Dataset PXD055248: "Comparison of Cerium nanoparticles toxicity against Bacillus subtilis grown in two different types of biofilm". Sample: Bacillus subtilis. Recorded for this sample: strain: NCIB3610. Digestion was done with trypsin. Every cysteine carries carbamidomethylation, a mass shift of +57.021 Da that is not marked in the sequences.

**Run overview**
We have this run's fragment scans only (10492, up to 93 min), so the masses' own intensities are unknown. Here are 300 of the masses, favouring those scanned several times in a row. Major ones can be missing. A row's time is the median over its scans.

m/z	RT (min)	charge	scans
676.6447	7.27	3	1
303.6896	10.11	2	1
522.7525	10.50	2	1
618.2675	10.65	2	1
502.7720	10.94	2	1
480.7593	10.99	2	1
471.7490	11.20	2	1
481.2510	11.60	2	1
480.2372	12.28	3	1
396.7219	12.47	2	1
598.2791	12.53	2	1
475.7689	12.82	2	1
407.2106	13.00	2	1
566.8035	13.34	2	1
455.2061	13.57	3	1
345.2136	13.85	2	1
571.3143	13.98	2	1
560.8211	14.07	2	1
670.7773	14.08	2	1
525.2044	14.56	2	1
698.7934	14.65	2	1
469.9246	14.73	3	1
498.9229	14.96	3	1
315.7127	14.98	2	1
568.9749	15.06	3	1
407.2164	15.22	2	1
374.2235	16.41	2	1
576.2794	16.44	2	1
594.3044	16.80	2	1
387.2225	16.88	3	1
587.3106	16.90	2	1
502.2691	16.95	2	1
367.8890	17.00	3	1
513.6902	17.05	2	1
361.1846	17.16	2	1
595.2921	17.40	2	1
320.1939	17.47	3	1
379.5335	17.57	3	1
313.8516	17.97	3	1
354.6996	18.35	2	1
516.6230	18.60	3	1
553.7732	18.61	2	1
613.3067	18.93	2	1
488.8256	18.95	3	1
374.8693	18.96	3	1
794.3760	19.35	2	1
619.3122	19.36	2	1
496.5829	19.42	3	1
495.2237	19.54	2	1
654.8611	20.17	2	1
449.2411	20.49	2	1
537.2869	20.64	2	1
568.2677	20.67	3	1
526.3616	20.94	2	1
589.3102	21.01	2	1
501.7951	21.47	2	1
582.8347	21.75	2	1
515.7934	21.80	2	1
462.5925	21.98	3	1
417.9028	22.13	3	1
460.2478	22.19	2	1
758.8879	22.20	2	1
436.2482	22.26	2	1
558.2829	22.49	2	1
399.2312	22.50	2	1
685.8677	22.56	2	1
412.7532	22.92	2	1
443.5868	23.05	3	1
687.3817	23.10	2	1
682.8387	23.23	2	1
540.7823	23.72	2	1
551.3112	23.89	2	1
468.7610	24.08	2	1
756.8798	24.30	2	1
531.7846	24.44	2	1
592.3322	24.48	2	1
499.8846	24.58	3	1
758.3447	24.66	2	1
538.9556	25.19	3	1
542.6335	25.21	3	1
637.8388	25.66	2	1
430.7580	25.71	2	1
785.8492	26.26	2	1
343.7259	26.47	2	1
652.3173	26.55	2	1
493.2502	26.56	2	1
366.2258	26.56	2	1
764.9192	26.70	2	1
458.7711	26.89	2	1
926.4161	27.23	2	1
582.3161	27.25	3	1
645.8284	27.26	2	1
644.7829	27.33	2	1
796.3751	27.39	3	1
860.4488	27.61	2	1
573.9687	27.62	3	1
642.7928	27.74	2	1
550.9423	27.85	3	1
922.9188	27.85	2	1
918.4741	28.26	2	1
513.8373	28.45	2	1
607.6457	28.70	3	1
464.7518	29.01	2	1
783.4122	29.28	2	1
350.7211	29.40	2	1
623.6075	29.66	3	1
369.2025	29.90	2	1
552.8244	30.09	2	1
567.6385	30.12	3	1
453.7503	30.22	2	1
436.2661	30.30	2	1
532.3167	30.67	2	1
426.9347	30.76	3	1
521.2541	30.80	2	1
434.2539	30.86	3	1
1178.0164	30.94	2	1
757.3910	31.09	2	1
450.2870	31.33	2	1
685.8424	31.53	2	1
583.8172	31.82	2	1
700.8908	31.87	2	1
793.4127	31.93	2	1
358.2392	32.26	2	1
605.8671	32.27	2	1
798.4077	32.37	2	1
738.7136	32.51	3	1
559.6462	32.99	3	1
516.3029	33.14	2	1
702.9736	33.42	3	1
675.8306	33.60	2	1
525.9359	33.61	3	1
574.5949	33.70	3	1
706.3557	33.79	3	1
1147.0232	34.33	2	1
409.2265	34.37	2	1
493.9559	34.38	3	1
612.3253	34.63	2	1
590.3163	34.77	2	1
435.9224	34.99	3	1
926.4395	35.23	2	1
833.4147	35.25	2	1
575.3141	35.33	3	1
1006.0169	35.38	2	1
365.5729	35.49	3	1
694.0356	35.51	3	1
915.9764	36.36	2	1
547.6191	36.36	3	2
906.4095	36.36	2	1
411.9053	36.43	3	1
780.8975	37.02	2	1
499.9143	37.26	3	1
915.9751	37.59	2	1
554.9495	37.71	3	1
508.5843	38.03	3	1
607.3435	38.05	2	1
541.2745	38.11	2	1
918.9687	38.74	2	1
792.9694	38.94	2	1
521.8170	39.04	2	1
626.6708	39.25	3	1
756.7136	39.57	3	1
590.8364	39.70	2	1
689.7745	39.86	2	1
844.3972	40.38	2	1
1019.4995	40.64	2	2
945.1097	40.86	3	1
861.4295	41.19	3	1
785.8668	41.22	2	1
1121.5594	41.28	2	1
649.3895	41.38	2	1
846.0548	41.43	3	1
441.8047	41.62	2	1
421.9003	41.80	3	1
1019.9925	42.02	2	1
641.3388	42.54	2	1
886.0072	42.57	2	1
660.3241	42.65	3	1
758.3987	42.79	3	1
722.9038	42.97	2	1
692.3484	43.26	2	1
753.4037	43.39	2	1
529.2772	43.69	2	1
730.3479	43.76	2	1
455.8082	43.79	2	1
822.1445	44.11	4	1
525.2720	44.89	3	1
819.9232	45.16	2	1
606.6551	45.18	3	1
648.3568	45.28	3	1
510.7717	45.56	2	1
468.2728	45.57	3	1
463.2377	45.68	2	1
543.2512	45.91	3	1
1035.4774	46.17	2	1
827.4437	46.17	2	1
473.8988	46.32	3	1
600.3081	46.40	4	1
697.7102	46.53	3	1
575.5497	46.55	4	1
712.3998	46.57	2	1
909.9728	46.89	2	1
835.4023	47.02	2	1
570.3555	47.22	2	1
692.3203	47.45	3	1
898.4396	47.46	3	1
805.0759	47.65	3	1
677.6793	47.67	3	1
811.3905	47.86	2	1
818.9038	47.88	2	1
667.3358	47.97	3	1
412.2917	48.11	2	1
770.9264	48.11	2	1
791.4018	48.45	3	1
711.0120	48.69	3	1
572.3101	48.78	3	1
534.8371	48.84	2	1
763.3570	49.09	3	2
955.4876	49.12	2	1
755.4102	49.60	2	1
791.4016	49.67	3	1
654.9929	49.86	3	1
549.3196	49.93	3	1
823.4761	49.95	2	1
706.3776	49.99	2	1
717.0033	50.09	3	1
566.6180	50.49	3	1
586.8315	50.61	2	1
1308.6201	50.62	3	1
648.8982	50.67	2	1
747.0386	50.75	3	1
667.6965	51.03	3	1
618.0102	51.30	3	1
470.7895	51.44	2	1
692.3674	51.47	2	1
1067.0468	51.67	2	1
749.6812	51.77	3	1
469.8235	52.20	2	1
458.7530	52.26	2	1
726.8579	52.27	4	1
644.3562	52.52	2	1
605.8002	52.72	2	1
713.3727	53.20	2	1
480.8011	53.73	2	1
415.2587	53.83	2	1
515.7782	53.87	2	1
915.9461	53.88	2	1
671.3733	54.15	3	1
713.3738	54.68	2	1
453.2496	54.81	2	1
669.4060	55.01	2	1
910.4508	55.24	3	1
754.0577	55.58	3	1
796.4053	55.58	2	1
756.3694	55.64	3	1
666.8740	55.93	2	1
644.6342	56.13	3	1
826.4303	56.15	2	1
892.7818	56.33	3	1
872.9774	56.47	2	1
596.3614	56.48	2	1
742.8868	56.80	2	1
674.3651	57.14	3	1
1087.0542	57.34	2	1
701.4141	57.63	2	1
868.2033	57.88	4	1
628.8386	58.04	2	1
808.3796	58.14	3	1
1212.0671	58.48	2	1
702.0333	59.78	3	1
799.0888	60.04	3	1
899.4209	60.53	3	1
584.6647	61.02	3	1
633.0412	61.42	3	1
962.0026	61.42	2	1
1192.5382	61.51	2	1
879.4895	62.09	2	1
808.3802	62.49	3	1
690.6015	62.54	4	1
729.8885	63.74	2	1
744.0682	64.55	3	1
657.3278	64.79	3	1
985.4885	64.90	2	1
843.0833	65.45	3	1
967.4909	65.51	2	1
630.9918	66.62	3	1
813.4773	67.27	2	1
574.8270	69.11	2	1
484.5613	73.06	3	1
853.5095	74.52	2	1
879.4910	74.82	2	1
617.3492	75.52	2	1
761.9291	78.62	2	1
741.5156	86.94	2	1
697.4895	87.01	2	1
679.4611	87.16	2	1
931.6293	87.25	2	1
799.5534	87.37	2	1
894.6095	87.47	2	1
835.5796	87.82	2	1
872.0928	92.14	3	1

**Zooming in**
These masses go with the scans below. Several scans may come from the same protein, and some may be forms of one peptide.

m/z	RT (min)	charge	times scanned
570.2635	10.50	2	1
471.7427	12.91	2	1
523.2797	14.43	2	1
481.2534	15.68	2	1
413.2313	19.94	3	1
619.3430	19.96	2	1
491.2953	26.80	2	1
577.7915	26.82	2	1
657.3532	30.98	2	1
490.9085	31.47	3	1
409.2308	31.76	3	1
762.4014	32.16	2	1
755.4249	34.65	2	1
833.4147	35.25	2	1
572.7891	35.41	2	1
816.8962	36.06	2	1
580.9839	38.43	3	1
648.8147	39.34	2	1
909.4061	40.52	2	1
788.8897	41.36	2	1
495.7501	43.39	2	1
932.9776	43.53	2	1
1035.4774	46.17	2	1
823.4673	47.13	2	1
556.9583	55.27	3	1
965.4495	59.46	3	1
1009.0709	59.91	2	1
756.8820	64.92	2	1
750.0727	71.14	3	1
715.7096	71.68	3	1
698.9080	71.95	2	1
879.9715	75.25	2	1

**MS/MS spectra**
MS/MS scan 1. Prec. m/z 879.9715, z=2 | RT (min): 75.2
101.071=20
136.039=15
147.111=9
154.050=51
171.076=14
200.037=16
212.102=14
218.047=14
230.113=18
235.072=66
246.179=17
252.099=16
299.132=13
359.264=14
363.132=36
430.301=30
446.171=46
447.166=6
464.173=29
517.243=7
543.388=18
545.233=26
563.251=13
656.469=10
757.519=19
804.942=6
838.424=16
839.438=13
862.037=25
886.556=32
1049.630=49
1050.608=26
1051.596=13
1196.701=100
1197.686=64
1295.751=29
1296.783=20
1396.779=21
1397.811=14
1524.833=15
ID: SM[Oxidation]QTVFYETLLALVK, high, 99%
From: Isoleucine--tRNA ligase (ileS, Q45477)
Explained peaks:
147.111 → y1
246.179 → y2
359.264 → y3
430.301 → y4
543.388 → y5
656.469 → y6
757.519 → y7
886.556 → y8
1049.630 → y9
1196.701 → y10
1295.751 → y11
235.072 → b2
363.132 → b3
464.173 → b4
563.251 → b5
171.076 → b2-CH4SO
299.132 → b3-CH4SO
446.171 → b4-H2O
545.233 → b5-H2O
212.102 → internal QT-H2O
230.113 → internal QT
101.071 → imm Q

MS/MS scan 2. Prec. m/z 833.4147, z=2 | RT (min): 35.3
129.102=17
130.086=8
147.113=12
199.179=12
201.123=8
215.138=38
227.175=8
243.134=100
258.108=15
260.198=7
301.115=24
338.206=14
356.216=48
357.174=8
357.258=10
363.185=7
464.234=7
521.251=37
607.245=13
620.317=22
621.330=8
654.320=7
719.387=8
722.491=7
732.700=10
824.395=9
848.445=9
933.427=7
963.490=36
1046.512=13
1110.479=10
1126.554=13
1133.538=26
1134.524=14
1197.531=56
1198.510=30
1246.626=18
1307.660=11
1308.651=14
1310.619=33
ID: ELIISM[Oxidation]DEVVGTTDK, high, 99%
From: Pyruvate kinase (pyk, P80885)
Explained peaks:
147.113 → y1
363.185 → y3
464.234 → y4
521.251 → y5
620.317 → y6
719.387 → y7
848.445 → y8
1110.479 → y10
1197.531 → y11
1310.619 → y12
243.134 → b2
356.216 → b3
1046.512 → b9
129.102 → y1-H2O
130.086 → y1-NH3
338.206 → b3-H2O
215.138 → a2
824.395 → precursor-H2O²⁺
199.179 → internal LI-CO
201.123 → internal IS
227.175 → internal LI

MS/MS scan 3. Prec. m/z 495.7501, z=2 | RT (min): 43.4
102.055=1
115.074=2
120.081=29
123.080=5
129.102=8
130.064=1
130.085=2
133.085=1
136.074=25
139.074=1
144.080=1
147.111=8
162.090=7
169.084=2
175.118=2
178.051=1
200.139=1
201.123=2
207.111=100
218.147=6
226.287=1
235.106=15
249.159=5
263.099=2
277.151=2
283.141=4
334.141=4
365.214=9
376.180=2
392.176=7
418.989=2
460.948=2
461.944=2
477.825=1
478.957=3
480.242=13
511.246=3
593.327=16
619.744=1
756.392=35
ID: SFYLDFAK, high, 99%
From: Isoleucine--tRNA ligase (ileS, Q45477)
Explained peaks:
147.111 → y1
218.147 → y2
365.214 → y3
480.242 → y4
593.327 → y5
756.392 → y6
235.106 → b2
511.246 → b4
129.102 → y1-H2O
130.085 → y1-NH3
200.139 → y2-H2O
201.123 → y2-NH3
207.111 → a2
249.159 → internal YL-CO
263.099 → internal DF
277.151 → internal YL
376.180 → internal LDF
392.176 → internal YLD
120.081 → imm F
136.074 → imm Y

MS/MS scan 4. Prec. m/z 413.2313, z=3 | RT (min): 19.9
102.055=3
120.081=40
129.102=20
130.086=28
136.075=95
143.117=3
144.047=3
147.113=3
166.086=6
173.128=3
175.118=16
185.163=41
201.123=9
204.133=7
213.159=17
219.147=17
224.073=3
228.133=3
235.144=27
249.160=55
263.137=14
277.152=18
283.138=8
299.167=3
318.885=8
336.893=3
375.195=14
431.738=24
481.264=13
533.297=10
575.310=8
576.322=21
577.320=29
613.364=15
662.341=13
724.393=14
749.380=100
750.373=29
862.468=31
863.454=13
ID: LYVISEETKR, high, 99%
From: L-arabinose isomerase (araA, P94523)
Explained peaks:
175.118 → y1
533.297 → y4
662.341 → y5
749.380 → y6
375.195 → y6²⁺
862.468 → y7
431.738 → y7²⁺
481.264 → y8²⁺
277.152 → b2
249.160 → a2
173.128 → internal IS-CO
185.163 → internal VI-CO
201.123 → internal IS
213.159 → internal VI
235.144 → internal YV-CO
263.137 → internal YV
102.055 → imm E
136.075 → imm Y

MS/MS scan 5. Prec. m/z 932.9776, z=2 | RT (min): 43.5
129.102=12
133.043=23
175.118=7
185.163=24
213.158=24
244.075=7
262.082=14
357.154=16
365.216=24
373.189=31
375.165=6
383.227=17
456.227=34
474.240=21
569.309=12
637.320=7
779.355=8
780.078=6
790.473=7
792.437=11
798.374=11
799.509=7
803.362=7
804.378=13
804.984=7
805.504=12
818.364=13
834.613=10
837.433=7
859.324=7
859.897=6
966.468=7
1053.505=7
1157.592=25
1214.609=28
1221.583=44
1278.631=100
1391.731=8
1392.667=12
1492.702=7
ID: IVCTIGPASESIEM[Oxidation]LTK, high, 99%
From: Pyruvate kinase (pyk, P80885)
Explained peaks:
637.320 → y5
837.433 → y7
966.468 → y8
1053.505 → y9
1221.583 → y11
1278.631 → y12
1391.731 → y13
213.158 → b2
373.189 → b3
474.240 → b4
129.102 → y1-H2O
1157.592 → y11-CH4SO
456.227 → b4-H2O
569.309 → b5-H2O
185.163 → a2
244.075 → internal CT-H2O
262.082 → internal CT
357.154 → internal CTI-H2O
375.165 → internal CTI
133.043 → imm C(cam)

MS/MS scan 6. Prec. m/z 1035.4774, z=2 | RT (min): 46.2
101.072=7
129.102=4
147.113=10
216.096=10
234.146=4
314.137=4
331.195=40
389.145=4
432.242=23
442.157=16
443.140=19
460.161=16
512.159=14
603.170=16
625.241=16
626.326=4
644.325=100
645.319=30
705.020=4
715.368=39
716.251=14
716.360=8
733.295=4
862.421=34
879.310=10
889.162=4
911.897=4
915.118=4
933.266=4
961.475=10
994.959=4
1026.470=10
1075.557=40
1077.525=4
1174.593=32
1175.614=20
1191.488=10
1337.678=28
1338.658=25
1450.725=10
ID: QSEDCLYVNVFAPDTPSK, high, 99%
From: Para-nitrobenzyl esterase (pnbA, P37967)
Explained peaks:
147.113 → y1
234.146 → y2
331.195 → y3
432.242 → y4
644.325 → y6
715.368 → y7
862.421 → y8
1075.557 → y10
1174.593 → y11
1337.678 → y12
216.096 → b2
460.161 → b4
733.295 → b6
129.102 → y1-H2O
626.326 → y6-H2O
442.157 → b4-H2O
443.140 → b4-NH3
603.170 → b5-NH3
716.251 → b6-NH3
879.310 → b7-NH3
1191.488 → b10-NH3
101.072 → a1
1026.470 → precursor-H2O²⁺
314.137 → internal PDT

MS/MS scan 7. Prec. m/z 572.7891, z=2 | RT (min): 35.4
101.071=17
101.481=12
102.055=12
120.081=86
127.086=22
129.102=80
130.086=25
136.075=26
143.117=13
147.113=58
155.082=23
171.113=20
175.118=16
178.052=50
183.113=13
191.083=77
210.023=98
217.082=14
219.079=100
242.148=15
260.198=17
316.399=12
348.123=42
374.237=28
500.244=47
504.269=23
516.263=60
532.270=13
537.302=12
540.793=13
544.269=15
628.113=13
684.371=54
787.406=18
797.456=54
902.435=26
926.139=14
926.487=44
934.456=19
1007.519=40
ID: M[Oxidation]AEIFYNLK, high, 99%
From: Response regulator aspartate phosphatase A (rapA, Q00828)
Explained peaks:
147.113 → y1
260.198 → y2
374.237 → y3
537.302 → y4
684.371 → y5
797.456 → y6
926.487 → y7
219.079 → b2
348.123 → b3
129.102 → y1-H2O
130.086 → y1-NH3
155.082 → b2-CH4SO
191.083 → a2
540.793 → precursor-CH4SO²⁺
102.055 → imm E
120.081 → imm F
136.075 → imm Y

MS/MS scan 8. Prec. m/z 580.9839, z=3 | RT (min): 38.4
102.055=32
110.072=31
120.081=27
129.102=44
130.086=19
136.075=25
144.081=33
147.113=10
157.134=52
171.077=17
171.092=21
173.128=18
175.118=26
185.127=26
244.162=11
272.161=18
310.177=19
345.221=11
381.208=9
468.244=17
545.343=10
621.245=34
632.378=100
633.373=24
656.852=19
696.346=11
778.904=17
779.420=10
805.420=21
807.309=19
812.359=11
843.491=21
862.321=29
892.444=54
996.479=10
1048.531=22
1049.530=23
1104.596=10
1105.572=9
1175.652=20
ID: IAPFHAGTNSISSIGLR, high, 99%
From: Putative ring-cleaving dioxygenase MhqA (mhqA, O34689)
Explained peaks:
175.118 → y1
345.221 → y3
545.343 → y5
632.378 → y6
1104.596 → y11
1175.652 → y12
656.852 → y13²⁺
778.904 → y15²⁺
185.127 → b2
996.479 → b10
805.420 → y16-H2O²⁺
310.177 → b6-H2O²⁺
892.444 → b9-NH3
157.134 → a2
110.072 → imm H
120.081 → imm F

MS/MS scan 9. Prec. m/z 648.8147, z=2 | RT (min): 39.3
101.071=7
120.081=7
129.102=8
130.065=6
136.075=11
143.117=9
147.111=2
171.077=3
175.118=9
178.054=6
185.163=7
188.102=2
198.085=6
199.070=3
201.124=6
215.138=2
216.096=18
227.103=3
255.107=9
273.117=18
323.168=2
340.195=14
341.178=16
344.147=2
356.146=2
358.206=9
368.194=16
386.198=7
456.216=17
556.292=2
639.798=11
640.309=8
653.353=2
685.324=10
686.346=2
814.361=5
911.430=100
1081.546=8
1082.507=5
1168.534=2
ID: QSGIPEEFSFR, high, 99%
From: Putative ring-cleaving dioxygenase MhqA (mhqA, O34689)
Explained peaks:
175.118 → y1
556.292 → y4
685.324 → y5
814.361 → y6
911.430 → y7
456.216 → y7²⁺
1081.546 → y9
1168.534 → y10
216.096 → b2
273.117 → b3
386.198 → b4
198.085 → b2-H2O
199.070 → b2-NH3
255.107 → b3-H2O
368.194 → b4-H2O
101.071 → a1
188.102 → a2
358.206 → a4
639.798 → precursor-H2O²⁺
640.309 → precursor-NH3²⁺
227.103 → internal PE
356.146 → internal PEE
120.081 → imm F

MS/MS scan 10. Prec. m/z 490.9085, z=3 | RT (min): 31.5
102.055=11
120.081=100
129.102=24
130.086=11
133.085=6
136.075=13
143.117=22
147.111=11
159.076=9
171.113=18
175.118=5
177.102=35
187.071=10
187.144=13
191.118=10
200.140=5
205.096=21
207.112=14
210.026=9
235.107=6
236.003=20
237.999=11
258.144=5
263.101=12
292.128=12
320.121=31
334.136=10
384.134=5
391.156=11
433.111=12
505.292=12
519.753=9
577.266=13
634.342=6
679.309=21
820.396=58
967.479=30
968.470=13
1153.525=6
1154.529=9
ID: IGFDAFGEETKEK, high, 99%
From: SPbeta prophage-derived uncharacterized protein YorB (yorB, O31911)
Explained peaks:
147.111 → y1
505.292 → y4
820.396 → y7
519.753 → y9²⁺
1153.525 → y10
577.266 → y10²⁺
679.309 → y12²⁺
171.113 → b2
129.102 → y1-H2O
130.086 → y1-NH3
258.144 → y2-H2O
143.117 → a2
159.076 → internal DA-CO
177.102 → internal GF-CO
187.071 → internal DA
205.096 → internal GF
235.107 → internal FD-CO
263.101 → internal FD
320.121 → internal GFD
334.136 → internal FDA
391.156 → internal GFDA
102.055 → imm E
120.081 → imm F

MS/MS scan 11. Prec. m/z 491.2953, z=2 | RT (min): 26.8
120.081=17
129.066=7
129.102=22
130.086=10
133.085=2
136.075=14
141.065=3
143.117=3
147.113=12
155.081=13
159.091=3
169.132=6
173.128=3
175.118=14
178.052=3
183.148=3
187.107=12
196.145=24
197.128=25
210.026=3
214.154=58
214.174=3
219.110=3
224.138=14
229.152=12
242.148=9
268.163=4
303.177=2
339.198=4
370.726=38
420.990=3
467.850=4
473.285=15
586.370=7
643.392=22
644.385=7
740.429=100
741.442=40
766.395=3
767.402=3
ID: QLPGLAVQR, high, 99%
From: L-arabinose isomerase (araA, P94523)
Explained peaks:
175.118 → y1
303.177 → y2
473.285 → y4
586.370 → y5
643.392 → y6
740.429 → y7
370.726 → y7²⁺
242.148 → b2
339.198 → b3
224.138 → b2-H2O
214.154 → a2
155.081 → internal PG
268.163 → internal LPG

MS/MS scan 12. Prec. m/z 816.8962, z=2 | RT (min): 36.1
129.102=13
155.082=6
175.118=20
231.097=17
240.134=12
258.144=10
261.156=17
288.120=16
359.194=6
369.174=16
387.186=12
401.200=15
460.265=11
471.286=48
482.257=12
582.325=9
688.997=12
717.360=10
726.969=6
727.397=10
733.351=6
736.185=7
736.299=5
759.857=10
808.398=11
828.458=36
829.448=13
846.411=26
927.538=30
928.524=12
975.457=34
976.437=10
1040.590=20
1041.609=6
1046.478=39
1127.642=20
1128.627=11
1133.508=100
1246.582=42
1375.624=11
ID: VGTELSAEEQEWVR, high, 99%
From: Glutamate--tRNA ligase (gltX, P22250)
Explained peaks:
175.118 → y1
460.265 → y3
717.360 → y5
846.411 → y6
975.457 → y7
1046.478 → y8
1133.508 → y9
1246.582 → y10
1375.624 → y11
258.144 → b3
387.186 → b4
240.134 → b3-H2O
369.174 → b4-H2O
482.257 → b5-H2O
129.102 → a2
359.194 → a4
808.398 → precursor-NH3²⁺
231.097 → internal TE
288.120 → internal GTE
401.200 → internal GTEL

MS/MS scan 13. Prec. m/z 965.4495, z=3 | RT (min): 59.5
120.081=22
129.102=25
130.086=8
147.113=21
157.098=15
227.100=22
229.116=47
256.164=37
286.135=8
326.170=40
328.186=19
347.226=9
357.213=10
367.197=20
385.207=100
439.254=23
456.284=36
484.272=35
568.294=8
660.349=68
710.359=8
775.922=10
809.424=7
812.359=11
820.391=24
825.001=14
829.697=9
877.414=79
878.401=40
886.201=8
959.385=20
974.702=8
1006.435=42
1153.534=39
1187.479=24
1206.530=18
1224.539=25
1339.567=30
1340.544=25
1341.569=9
ID: GVVEVPEVLEEDM[Oxidation]IDAFEGCPTDSIK, high, 99%
From: Ferredoxin (fer, P50727)
Explained peaks:
147.113 → y1
347.226 → y3
660.349 → y6
820.391 → y7
877.414 → y8
1006.435 → y9
1153.534 → y10
1224.539 → y11
1339.567 → y12
157.098 → b2
256.164 → b3
385.207 → b4
484.272 → b5
710.359 → b7
809.424 → b8
130.086 → y1-NH3
1206.530 → y11-H2O
367.197 → b4-H2O
129.102 → a2
357.213 → a4
227.100 → internal PE
229.116 → internal VE
326.170 → internal EVP
328.186 → internal VVE
439.254 → internal PEVL
568.294 → internal PEVLE
120.081 → imm F

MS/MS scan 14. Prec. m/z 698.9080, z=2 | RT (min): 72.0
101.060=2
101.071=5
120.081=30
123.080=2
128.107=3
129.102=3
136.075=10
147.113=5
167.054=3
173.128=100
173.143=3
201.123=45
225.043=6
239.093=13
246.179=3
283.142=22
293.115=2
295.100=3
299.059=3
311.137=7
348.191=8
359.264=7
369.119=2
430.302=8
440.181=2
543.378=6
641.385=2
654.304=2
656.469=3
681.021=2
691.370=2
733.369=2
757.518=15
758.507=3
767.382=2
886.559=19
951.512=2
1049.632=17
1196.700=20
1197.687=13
Relative to scan 1, this peptide measures about 362.13 Da lighter. Shared peaks include scan 1's y2, y3, y4, y6, y7, y8, y9 and y10. Moved by the same mass: that scan's b5 to 201.123 (b2 here).
ID: TVFYETLLALVK, high, 99%
From: Isoleucine--tRNA ligase (ileS, Q45477)
Explained peaks:
147.113 → y1
246.179 → y2
359.264 → y3
430.302 → y4
656.469 → y6
757.518 → y7
886.559 → y8
1049.632 → y9
1196.700 → y10
201.123 → b2
348.191 → b3
129.102 → y1-H2O
173.128 → a2
283.142 → internal FY-CO
293.115 → internal YE
311.137 → internal FY
440.181 → internal FYE
120.081 → imm F
136.075 → imm Y

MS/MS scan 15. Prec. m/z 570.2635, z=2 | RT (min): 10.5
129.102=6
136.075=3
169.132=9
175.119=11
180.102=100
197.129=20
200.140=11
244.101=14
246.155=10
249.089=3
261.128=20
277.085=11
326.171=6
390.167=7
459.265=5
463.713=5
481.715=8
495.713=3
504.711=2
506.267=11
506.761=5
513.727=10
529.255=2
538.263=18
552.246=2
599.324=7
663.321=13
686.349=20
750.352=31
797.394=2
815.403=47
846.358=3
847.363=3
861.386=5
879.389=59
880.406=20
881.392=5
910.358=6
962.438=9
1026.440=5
ID: LM[Oxidation]ESGM[Oxidation]NVAR, high, 99%
From: Pyruvate kinase (pyk, P80885)
Explained peaks:
175.119 → y1
246.155 → y2
459.265 → y4
663.321 → y6
750.352 → y7
879.389 → y8
1026.440 → y9
261.128 → b2
390.167 → b3
599.324 → y6-CH4SO
861.386 → y8-H2O
504.711 → y9-H2O²⁺
197.129 → b2-CH4SO
326.171 → b3-CH4SO
538.263 → precursor-CH4SO²⁺

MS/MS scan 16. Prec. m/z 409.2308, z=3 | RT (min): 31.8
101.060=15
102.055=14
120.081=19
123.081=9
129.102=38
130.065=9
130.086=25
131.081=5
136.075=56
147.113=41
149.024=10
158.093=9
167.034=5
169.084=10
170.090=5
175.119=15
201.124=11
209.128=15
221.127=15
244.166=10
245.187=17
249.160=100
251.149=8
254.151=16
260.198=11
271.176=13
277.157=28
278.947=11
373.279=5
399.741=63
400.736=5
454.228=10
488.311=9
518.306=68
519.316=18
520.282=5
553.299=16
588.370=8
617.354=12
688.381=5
ID: LHTVSAEDLLK, high, 99%
From: Para-nitrobenzyl esterase (pnbA, P37967)
Explained peaks:
147.113 → y1
260.198 → y2
373.279 → y3
488.311 → y4
617.354 → y5
688.381 → y6
251.149 → b2
129.102 → y1-H2O
130.086 → y1-NH3
520.282 → b5-H2O
102.055 → imm E

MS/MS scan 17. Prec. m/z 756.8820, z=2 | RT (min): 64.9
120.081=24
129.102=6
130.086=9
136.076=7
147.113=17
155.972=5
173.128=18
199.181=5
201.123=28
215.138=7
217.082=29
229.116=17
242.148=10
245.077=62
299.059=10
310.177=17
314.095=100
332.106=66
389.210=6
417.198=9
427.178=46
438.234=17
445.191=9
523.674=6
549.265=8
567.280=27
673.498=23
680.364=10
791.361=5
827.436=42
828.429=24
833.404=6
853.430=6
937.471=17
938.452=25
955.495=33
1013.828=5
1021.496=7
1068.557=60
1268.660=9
ID: DESIIQFIEQYK, high, 99%
From: Glutamate--tRNA ligase (gltX, P22250)
Explained peaks:
147.113 → y1
310.177 → y2
438.234 → y3
567.280 → y4
680.364 → y5
827.436 → y6
955.495 → y7
1068.557 → y8
245.077 → b2
332.106 → b3
445.191 → b4
833.404 → b7
129.102 → y1-H2O
130.086 → y1-NH3
549.265 → y4-H2O
937.471 → y7-H2O
938.452 → y7-NH3
314.095 → b3-H2O
427.178 → b4-H2O
217.082 → a2
417.198 → a4
173.128 → internal SI-CO
201.123 → internal SI
242.148 → internal IQ
120.081 → imm F
136.076 → imm Y

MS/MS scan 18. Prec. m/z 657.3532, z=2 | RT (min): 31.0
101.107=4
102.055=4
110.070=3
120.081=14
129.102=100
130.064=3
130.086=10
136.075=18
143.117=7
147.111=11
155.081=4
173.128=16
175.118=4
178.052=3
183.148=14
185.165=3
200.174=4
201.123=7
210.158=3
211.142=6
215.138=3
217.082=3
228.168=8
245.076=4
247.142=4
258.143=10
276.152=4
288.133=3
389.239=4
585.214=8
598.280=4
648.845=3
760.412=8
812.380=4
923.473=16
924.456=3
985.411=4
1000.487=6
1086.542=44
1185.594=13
ID: KVYYEELLEK, high, 99%
From: Glutamate--tRNA ligase (gltX, P22250)
Explained peaks:
147.111 → y1
276.152 → y2
389.239 → y3
760.412 → y6
923.473 → y7
1086.542 → y8
1185.594 → y9
228.168 → b2
812.380 → b6
129.102 → y1-H2O
130.086 → y1-NH3
258.143 → y2-H2O
210.158 → b2-H2O
211.142 → b2-NH3
101.107 → a1
200.174 → a2
648.845 → precursor-NH3²⁺
585.214 → internal YYEE
102.055 → imm E
136.075 → imm Y

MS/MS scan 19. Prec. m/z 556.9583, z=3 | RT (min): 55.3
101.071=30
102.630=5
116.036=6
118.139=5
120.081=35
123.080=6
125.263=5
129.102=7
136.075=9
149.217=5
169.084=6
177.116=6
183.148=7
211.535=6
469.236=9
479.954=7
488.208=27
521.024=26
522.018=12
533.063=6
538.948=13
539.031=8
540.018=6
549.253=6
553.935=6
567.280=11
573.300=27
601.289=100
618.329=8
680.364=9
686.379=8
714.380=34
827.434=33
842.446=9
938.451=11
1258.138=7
Relative to scan 17, the neutral mass is about 156.10 Da heavier. Recurring here: scan 17's y4, y5 and y6. Moved by the same mass: that scan's b3 to 488.208 (b4 here).
ID: RDESIIQFIEQYK, high, 99%
From: Glutamate--tRNA ligase (gltX, P22250)
Explained peaks:
567.280 → y4
680.364 → y5
827.434 → y6
488.208 → b4
714.380 → b6
842.446 → b7
129.102 → y1-H2O
101.071 → imm Q
120.081 → imm F
136.075 → imm Y

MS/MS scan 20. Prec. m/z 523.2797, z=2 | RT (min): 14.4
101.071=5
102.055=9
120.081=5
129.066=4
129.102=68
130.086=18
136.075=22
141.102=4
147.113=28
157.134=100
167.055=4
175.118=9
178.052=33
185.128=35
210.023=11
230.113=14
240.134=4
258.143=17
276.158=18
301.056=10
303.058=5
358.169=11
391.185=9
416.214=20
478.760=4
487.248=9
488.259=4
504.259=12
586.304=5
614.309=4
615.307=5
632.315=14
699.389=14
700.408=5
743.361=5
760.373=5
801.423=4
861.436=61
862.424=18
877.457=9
ID: AITQQLDEK, high, 99%
From: Isoleucine--tRNA ligase (ileS, Q45477)
Explained peaks:
147.113 → y1
276.158 → y2
391.185 → y3
504.259 → y4
632.315 → y5
760.373 → y6
861.436 → y7
185.128 → b2
129.102 → y1-H2O
130.086 → y1-NH3
258.143 → y2-H2O
487.248 → y4-NH3
614.309 → y5-H2O
615.307 → y5-NH3
743.361 → y6-NH3
478.760 → y8-H2O²⁺
157.134 → a2
230.113 → internal TQ
358.169 → internal TQQ
101.071 → imm Q
102.055 → imm E

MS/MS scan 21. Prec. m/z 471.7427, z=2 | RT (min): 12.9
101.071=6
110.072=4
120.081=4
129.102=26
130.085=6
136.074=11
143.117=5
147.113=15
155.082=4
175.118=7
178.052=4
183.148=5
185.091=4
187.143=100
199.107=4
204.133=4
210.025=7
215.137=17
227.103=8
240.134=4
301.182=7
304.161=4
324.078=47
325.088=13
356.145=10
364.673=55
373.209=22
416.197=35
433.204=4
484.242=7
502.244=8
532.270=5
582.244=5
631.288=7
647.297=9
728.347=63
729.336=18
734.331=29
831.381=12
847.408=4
ID: TLPEEPEK, high, 99%
From: Para-nitrobenzyl esterase (pnbA, P37967)
Explained peaks:
147.113 → y1
373.209 → y3
502.244 → y4
631.288 → y5
728.347 → y6
364.673 → y6²⁺
215.137 → b2
129.102 → y1-H2O
130.085 → y1-NH3
484.242 → y4-H2O
187.143 → a2
199.107 → internal PE-CO
227.103 → internal PE
356.145 → internal PEE
Probably co-isolated: LPSDVEER, charge 2, m/z 472.74; its peaks: y1 175.118, y2 304.161, y3 433.204, y4 532.270, y5 647.297, y6 734.331, y7 831.381

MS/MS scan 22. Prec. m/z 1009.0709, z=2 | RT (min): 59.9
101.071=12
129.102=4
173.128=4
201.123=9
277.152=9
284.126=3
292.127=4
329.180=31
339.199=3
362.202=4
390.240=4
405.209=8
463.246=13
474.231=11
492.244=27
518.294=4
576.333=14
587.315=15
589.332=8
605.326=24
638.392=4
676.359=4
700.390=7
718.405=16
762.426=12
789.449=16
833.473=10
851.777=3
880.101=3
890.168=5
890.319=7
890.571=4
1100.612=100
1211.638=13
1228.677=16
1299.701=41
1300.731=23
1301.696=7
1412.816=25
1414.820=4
ID: SLQYLLAQPAVASVITGASK, high, 99%
From: Uncharacterized oxidoreductase YqkF (yqkF, P54569)
Explained peaks:
362.202 → y4
463.246 → y5
576.333 → y6
762.426 → y8
833.473 → y9
1100.612 → y12
1228.677 → y13
1299.701 → y14
1412.816 → y15
201.123 → b2
329.180 → b3
492.244 → b4
605.326 → b5
718.405 → b6
789.449 → b7
129.102 → y1-H2O
1211.638 → y13-NH3
474.231 → b4-H2O
587.315 → b5-H2O
700.390 → b6-H2O
173.128 → a2
277.152 → internal YL
292.127 → internal QY
339.199 → internal PAVA
390.240 → internal YLL
405.209 → internal LQY
518.294 → internal LQYL
101.071 → imm Q

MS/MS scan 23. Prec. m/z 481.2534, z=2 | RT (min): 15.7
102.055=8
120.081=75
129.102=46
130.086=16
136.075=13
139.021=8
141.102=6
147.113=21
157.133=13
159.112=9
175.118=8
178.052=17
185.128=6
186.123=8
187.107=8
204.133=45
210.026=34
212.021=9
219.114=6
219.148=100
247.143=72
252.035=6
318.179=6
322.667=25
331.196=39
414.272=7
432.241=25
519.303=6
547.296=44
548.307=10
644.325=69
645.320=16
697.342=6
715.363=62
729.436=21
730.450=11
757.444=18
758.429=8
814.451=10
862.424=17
Against scan 6, this peptide measures about 1108.45 Da lighter. Shared peaks include that scan's y1, y3, y4, y6, y7 and y8.
ID: VFAPDTPSK, high, 99%
From: Para-nitrobenzyl esterase (pnbA, P37967)
Explained peaks:
147.113 → y1
331.196 → y3
432.241 → y4
644.325 → y6
322.667 → y6²⁺
715.363 → y7
862.424 → y8
247.143 → b2
318.179 → b3
129.102 → y1-H2O
130.086 → y1-NH3
697.342 → y7-H2O
219.148 → a2
120.081 → imm F

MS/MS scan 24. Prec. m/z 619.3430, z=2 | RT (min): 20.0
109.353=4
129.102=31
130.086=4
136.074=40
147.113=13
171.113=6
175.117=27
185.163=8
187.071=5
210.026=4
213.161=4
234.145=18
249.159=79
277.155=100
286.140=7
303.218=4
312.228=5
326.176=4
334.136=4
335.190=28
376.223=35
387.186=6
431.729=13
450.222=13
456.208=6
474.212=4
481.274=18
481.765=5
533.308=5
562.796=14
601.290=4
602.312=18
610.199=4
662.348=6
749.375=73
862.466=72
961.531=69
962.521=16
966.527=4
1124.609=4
The same neutral mass as scan 4, in a different charge state and at about the same time. Shared peaks include scan 4's b2, y1, y4, y5, y6, y7, y7²⁺ and y8²⁺.
ID: LYVISEETKR, high, 99%
From: L-arabinose isomerase (araA, P94523)
Explained peaks:
175.117 → y1
303.218 → y2
533.308 → y4
662.348 → y5
749.375 → y6
862.466 → y7
431.729 → y7²⁺
961.531 → y8
481.274 → y8²⁺
1124.609 → y9
562.796 → y9²⁺
277.155 → b2
376.223 → b3
249.159 → a2
185.163 → internal VI-CO
213.161 → internal VI
136.074 → imm Y

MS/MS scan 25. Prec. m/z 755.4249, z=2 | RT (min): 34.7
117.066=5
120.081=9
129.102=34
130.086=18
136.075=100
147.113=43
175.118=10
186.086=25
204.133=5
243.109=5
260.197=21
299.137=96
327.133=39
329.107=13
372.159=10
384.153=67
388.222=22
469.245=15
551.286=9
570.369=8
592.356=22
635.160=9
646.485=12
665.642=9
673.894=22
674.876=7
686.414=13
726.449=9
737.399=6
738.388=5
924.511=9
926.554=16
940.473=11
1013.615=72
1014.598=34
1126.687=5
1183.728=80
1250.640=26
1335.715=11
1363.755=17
ID: YYGISSIRPNVIK, high, 99%
From: Uncharacterized oxidoreductase YqkF (yqkF, P54569)
Explained peaks:
147.113 → y1
260.197 → y2
570.369 → y5
726.449 → y6
1013.615 → y9
1126.687 → y10
1183.728 → y11
592.356 → y11²⁺
673.894 → y12²⁺
327.133 → b2
384.153 → b3
940.473 → b8
1250.640 → b11
1363.755 → b12
129.102 → y1-H2O
130.086 → y1-NH3
299.137 → a2
136.075 → imm Y

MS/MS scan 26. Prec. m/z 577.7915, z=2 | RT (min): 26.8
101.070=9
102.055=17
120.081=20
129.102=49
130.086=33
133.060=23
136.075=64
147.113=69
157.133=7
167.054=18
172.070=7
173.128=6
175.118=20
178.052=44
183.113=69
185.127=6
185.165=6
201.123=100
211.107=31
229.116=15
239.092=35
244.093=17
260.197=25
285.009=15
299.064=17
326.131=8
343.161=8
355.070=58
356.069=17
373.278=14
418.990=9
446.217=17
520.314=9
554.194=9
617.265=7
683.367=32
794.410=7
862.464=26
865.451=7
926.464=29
ID: EVDQYM[Oxidation]LIK, high, 99%
From: Isoleucine--tRNA ligase (ileS, Q45477)
Explained peaks:
147.113 → y1
260.197 → y2
373.278 → y3
520.314 → y4
683.367 → y5
926.464 → y7
229.116 → b2
129.102 → y1-H2O
130.086 → y1-NH3
794.410 → y6-NH3
862.464 → y7-CH4SO
211.107 → b2-H2O
326.131 → b3-H2O
617.265 → b5-H2O
102.055 → a1
201.123 → a2
244.093 → internal DQ
343.161 → internal VDQ
101.070 → imm Q
136.075 → imm Y

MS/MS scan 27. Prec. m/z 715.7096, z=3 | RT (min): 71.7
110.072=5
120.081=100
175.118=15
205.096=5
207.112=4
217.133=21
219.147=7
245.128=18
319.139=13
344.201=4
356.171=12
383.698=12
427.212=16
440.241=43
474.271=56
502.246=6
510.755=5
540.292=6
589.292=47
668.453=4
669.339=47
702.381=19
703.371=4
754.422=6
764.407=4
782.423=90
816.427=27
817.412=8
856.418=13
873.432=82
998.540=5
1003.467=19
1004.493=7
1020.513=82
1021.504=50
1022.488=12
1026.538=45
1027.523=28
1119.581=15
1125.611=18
ID: AFHALELPFVFGNLDGLER, high, 99%
From: Para-nitrobenzyl esterase (pnbA, P37967)
Explained peaks:
175.118 → y1
474.271 → y4
589.292 → y5
702.381 → y6
816.427 → y7
873.432 → y8
1020.513 → y9
510.755 → y9²⁺
1119.581 → y10
356.171 → b3
427.212 → b4
540.292 → b5
669.339 → b6
782.423 → b7
440.241 → b8²⁺
1026.538 → b9
1125.611 → b10
856.418 → y8-NH3
1003.467 → y9-NH3
502.246 → y9-NH3²⁺
764.407 → b7-H2O
754.422 → a7
205.096 → internal FG
217.133 → internal PF-CO
245.128 → internal PF
319.139 → internal FGN
110.072 → imm H
120.081 → imm F

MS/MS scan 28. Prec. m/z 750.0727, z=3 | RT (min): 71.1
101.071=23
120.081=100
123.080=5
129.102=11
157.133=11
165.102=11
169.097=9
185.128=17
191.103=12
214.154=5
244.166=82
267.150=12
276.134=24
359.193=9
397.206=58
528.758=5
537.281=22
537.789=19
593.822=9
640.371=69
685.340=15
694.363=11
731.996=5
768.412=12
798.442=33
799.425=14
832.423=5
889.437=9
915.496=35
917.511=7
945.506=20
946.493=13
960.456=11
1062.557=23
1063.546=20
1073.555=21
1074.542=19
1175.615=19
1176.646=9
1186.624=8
ID: IAEKENIFQLFFQPALDPK, high, 99%
From: Para-nitrobenzyl esterase (pnbA, P37967)
Explained peaks:
244.166 → y2
359.193 → y3
640.371 → y6
768.412 → y7
915.496 → y8
1062.557 → y9
185.128 → b2
685.340 → b6
798.442 → b7
945.506 → b8
1073.555 → b9
537.281 → b9²⁺
1186.624 → b10
593.822 → b10²⁺
129.102 → y1-H2O
157.133 → a2
917.511 → a8
169.097 → internal PA
276.134 → internal FQ
397.206 → internal PALD
101.071 → imm Q
120.081 → imm F

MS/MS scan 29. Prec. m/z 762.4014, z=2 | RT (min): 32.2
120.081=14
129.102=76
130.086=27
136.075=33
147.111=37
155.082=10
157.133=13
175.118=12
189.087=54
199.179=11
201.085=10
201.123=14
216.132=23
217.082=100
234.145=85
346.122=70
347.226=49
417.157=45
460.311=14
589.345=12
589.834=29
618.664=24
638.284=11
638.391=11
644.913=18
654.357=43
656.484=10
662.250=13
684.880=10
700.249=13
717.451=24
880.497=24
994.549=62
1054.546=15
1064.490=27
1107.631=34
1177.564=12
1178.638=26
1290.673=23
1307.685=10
ID: SEEALNYKEILSK, high, 99%
From: Pyruvate kinase (pyk, P80885)
Explained peaks:
147.111 → y1
234.145 → y2
347.226 → y3
460.311 → y4
589.345 → y5
717.451 → y6
880.497 → y7
994.549 → y8
1107.631 → y9
589.834 → y10²⁺
1307.685 → y11
654.357 → y11²⁺
217.082 → b2
346.122 → b3
417.157 → b4
1064.490 → b9
1177.564 → b10
1290.673 → b11
129.102 → y1-H2O
130.086 → y1-NH3
216.132 → y2-H2O
189.087 → a2
201.085 → internal EA
201.123 → internal LS
136.075 → imm Y

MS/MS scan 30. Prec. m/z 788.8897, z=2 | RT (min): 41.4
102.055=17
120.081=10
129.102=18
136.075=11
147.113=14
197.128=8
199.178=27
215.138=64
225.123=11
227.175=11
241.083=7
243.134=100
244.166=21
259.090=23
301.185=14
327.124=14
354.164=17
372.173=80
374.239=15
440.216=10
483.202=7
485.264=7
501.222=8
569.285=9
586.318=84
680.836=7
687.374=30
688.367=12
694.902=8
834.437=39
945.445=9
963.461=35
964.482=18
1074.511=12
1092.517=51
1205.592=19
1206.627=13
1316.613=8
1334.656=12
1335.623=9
ID: LEELEEFTPDNIK, high, 99%
From: Glutamate--tRNA ligase (gltX, P22250)
Explained peaks:
147.113 → y1
374.239 → y3
586.318 → y5
687.374 → y6
834.437 → y7
963.461 → y8
1092.517 → y9
1205.592 → y10
1334.656 → y11
243.134 → b2
372.173 → b3
485.264 → b4
129.102 → y1-H2O
569.285 → y5-NH3
1074.511 → y9-H2O
1316.613 → y11-H2O
225.123 → b2-H2O
354.164 → b3-H2O
215.138 → a2
241.083 → internal EE-H2O
259.090 → internal EE
440.216 → internal PDNI
501.222 → internal EELE
102.055 → imm E
120.081 → imm F

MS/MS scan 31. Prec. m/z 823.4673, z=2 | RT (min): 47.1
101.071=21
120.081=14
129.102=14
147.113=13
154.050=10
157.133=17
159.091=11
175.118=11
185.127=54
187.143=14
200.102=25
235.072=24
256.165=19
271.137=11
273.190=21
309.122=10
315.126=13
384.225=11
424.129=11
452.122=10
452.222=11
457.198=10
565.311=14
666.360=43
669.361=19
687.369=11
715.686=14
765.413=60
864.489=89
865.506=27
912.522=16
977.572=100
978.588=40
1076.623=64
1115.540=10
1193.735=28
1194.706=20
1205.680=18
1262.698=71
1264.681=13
ID: LAAQGEVIVVTLNYR, high, 99%
From: Para-nitrobenzyl esterase (pnbA, P37967)
Explained peaks:
175.118 → y1
452.222 → y3
565.311 → y4
666.360 → y5
765.413 → y6
864.489 → y7
977.572 → y8
1076.623 → y9
1205.680 → y10
1262.698 → y11
185.127 → b2
256.165 → b3
384.225 → b4
669.361 → b7
1194.706 → b12
687.369 → y12-NH3²⁺
157.133 → a2
200.102 → internal AQ
271.137 → internal AAQ
315.126 → internal QGE
101.071 → imm Q

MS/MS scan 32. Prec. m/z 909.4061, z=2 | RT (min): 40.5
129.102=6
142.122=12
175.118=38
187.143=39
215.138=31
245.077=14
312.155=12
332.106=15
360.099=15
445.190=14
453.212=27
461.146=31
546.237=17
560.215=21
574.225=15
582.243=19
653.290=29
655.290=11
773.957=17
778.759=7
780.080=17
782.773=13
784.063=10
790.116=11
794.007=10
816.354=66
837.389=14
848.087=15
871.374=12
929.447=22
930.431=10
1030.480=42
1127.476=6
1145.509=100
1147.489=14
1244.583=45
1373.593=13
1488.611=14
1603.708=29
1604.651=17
ID: ITDDEVDTLYAEYDR, high, 99%
From: L-arabinose isomerase (araA, P94523)
Explained peaks:
175.118 → y1
453.212 → y3
582.243 → y4
653.290 → y5
816.354 → y6
929.447 → y7
1030.480 → y8
1145.509 → y9
1244.583 → y10
1603.708 → y13
215.138 → b2
445.190 → b4
574.225 → b5
312.155 → b3-H2O
655.290 → b6-H2O
871.374 → b8-H2O
187.143 → a2
546.237 → a5
245.077 → internal DE
332.106 → internal TDD

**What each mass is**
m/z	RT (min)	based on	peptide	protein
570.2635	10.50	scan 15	LM[Oxidation]ESGM[Oxidation]NVAR	pyk
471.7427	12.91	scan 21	TLPEEPEK	pnbA
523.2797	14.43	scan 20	AITQQLDEK	ileS
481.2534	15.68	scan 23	VFAPDTPSK	pnbA
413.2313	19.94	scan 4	LYVISEETKR	araA
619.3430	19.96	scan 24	LYVISEETKR	araA
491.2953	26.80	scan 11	QLPGLAVQR	araA
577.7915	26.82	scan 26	EVDQYM[Oxidation]LIK	ileS
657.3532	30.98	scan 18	KVYYEELLEK	gltX
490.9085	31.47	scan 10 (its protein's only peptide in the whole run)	IGFDAFGEETKEK	yorB (rests on one peptide)
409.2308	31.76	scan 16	LHTVSAEDLLK	pnbA
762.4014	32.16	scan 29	SEEALNYKEILSK	pyk
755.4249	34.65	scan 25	YYGISSIRPNVIK	yqkF
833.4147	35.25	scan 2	ELIISM[Oxidation]DEVVGTTDK	pyk
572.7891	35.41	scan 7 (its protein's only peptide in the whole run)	M[Oxidation]AEIFYNLK	rapA (rests on one peptide)
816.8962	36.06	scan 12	VGTELSAEEQEWVR	gltX
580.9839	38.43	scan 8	IAPFHAGTNSISSIGLR	mhqA
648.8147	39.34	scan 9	QSGIPEEFSFR	mhqA
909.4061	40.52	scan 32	ITDDEVDTLYAEYDR	araA
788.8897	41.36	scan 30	LEELEEFTPDNIK	gltX
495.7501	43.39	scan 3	SFYLDFAK	ileS
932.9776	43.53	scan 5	IVCTIGPASESIEM[Oxidation]LTK	pyk
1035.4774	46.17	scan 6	QSEDCLYVNVFAPDTPSK	pnbA
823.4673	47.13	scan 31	LAAQGEVIVVTLNYR	pnbA
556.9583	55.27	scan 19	RDESIIQFIEQYK	gltX
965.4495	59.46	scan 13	GVVEVPEVLEEDM[Oxidation]IDAFEGCPTDSIK	fer
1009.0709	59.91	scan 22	SLQYLLAQPAVASVITGASK	yqkF
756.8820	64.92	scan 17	DESIIQFIEQYK	gltX
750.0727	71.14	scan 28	IAEKENIFQLFFQPALDPK	pnbA
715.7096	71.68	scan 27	AFHALELPFVFGNLDGLER	pnbA
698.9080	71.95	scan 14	TVFYETLLALVK	ileS
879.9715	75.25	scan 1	SM[Oxidation]QTVFYETLLALVK	ileS

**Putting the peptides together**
- Scans 1, 3, 14, 20 and 26: 5 peptides of Isoleucine--tRNA ligase (ileS, Q45477). These scans cover residues 372-380, 675-683, 717-724 and 739-753 of its 921 residues.
- Scans 2, 5, 15 and 29: 4 peptides of Pyruvate kinase (pyk, P80885). These scans cover residues 6-32, 89-103 and 335-347 of its 585 residues.
- Scans 4, 11, 24 and 32: 3 peptides of L-arabinose isomerase (araA, P94523). These scans cover residues 220-244 and 286-294 of its 496 residues.
- Scans 6, 16, 21, 23, 27, 28 and 31: 7 peptides of Para-nitrobenzyl esterase (pnbA, P37967). These scans cover residues 78-95, 123-137, 247-257, 264-290 and 397-415 of its 489 residues.
- Scans 8 and 9: 2 peptides of Putative ring-cleaving dioxygenase MhqA (mhqA, O34689). These scans cover residues 67-83 and 143-153 of its 316 residues.
- Scans 12, 17, 18, 19 and 30: 5 peptides of Glutamate--tRNA ligase (gltX, P22250). These scans cover residues 93-102, 256-268, 351-364 and 418-430 of its 483 residues.
- Scans 22 and 25: 2 peptides of Uncharacterized oxidoreductase YqkF (yqkF, P54569). These scans cover residues 145-157 and 249-268 of its 306 residues.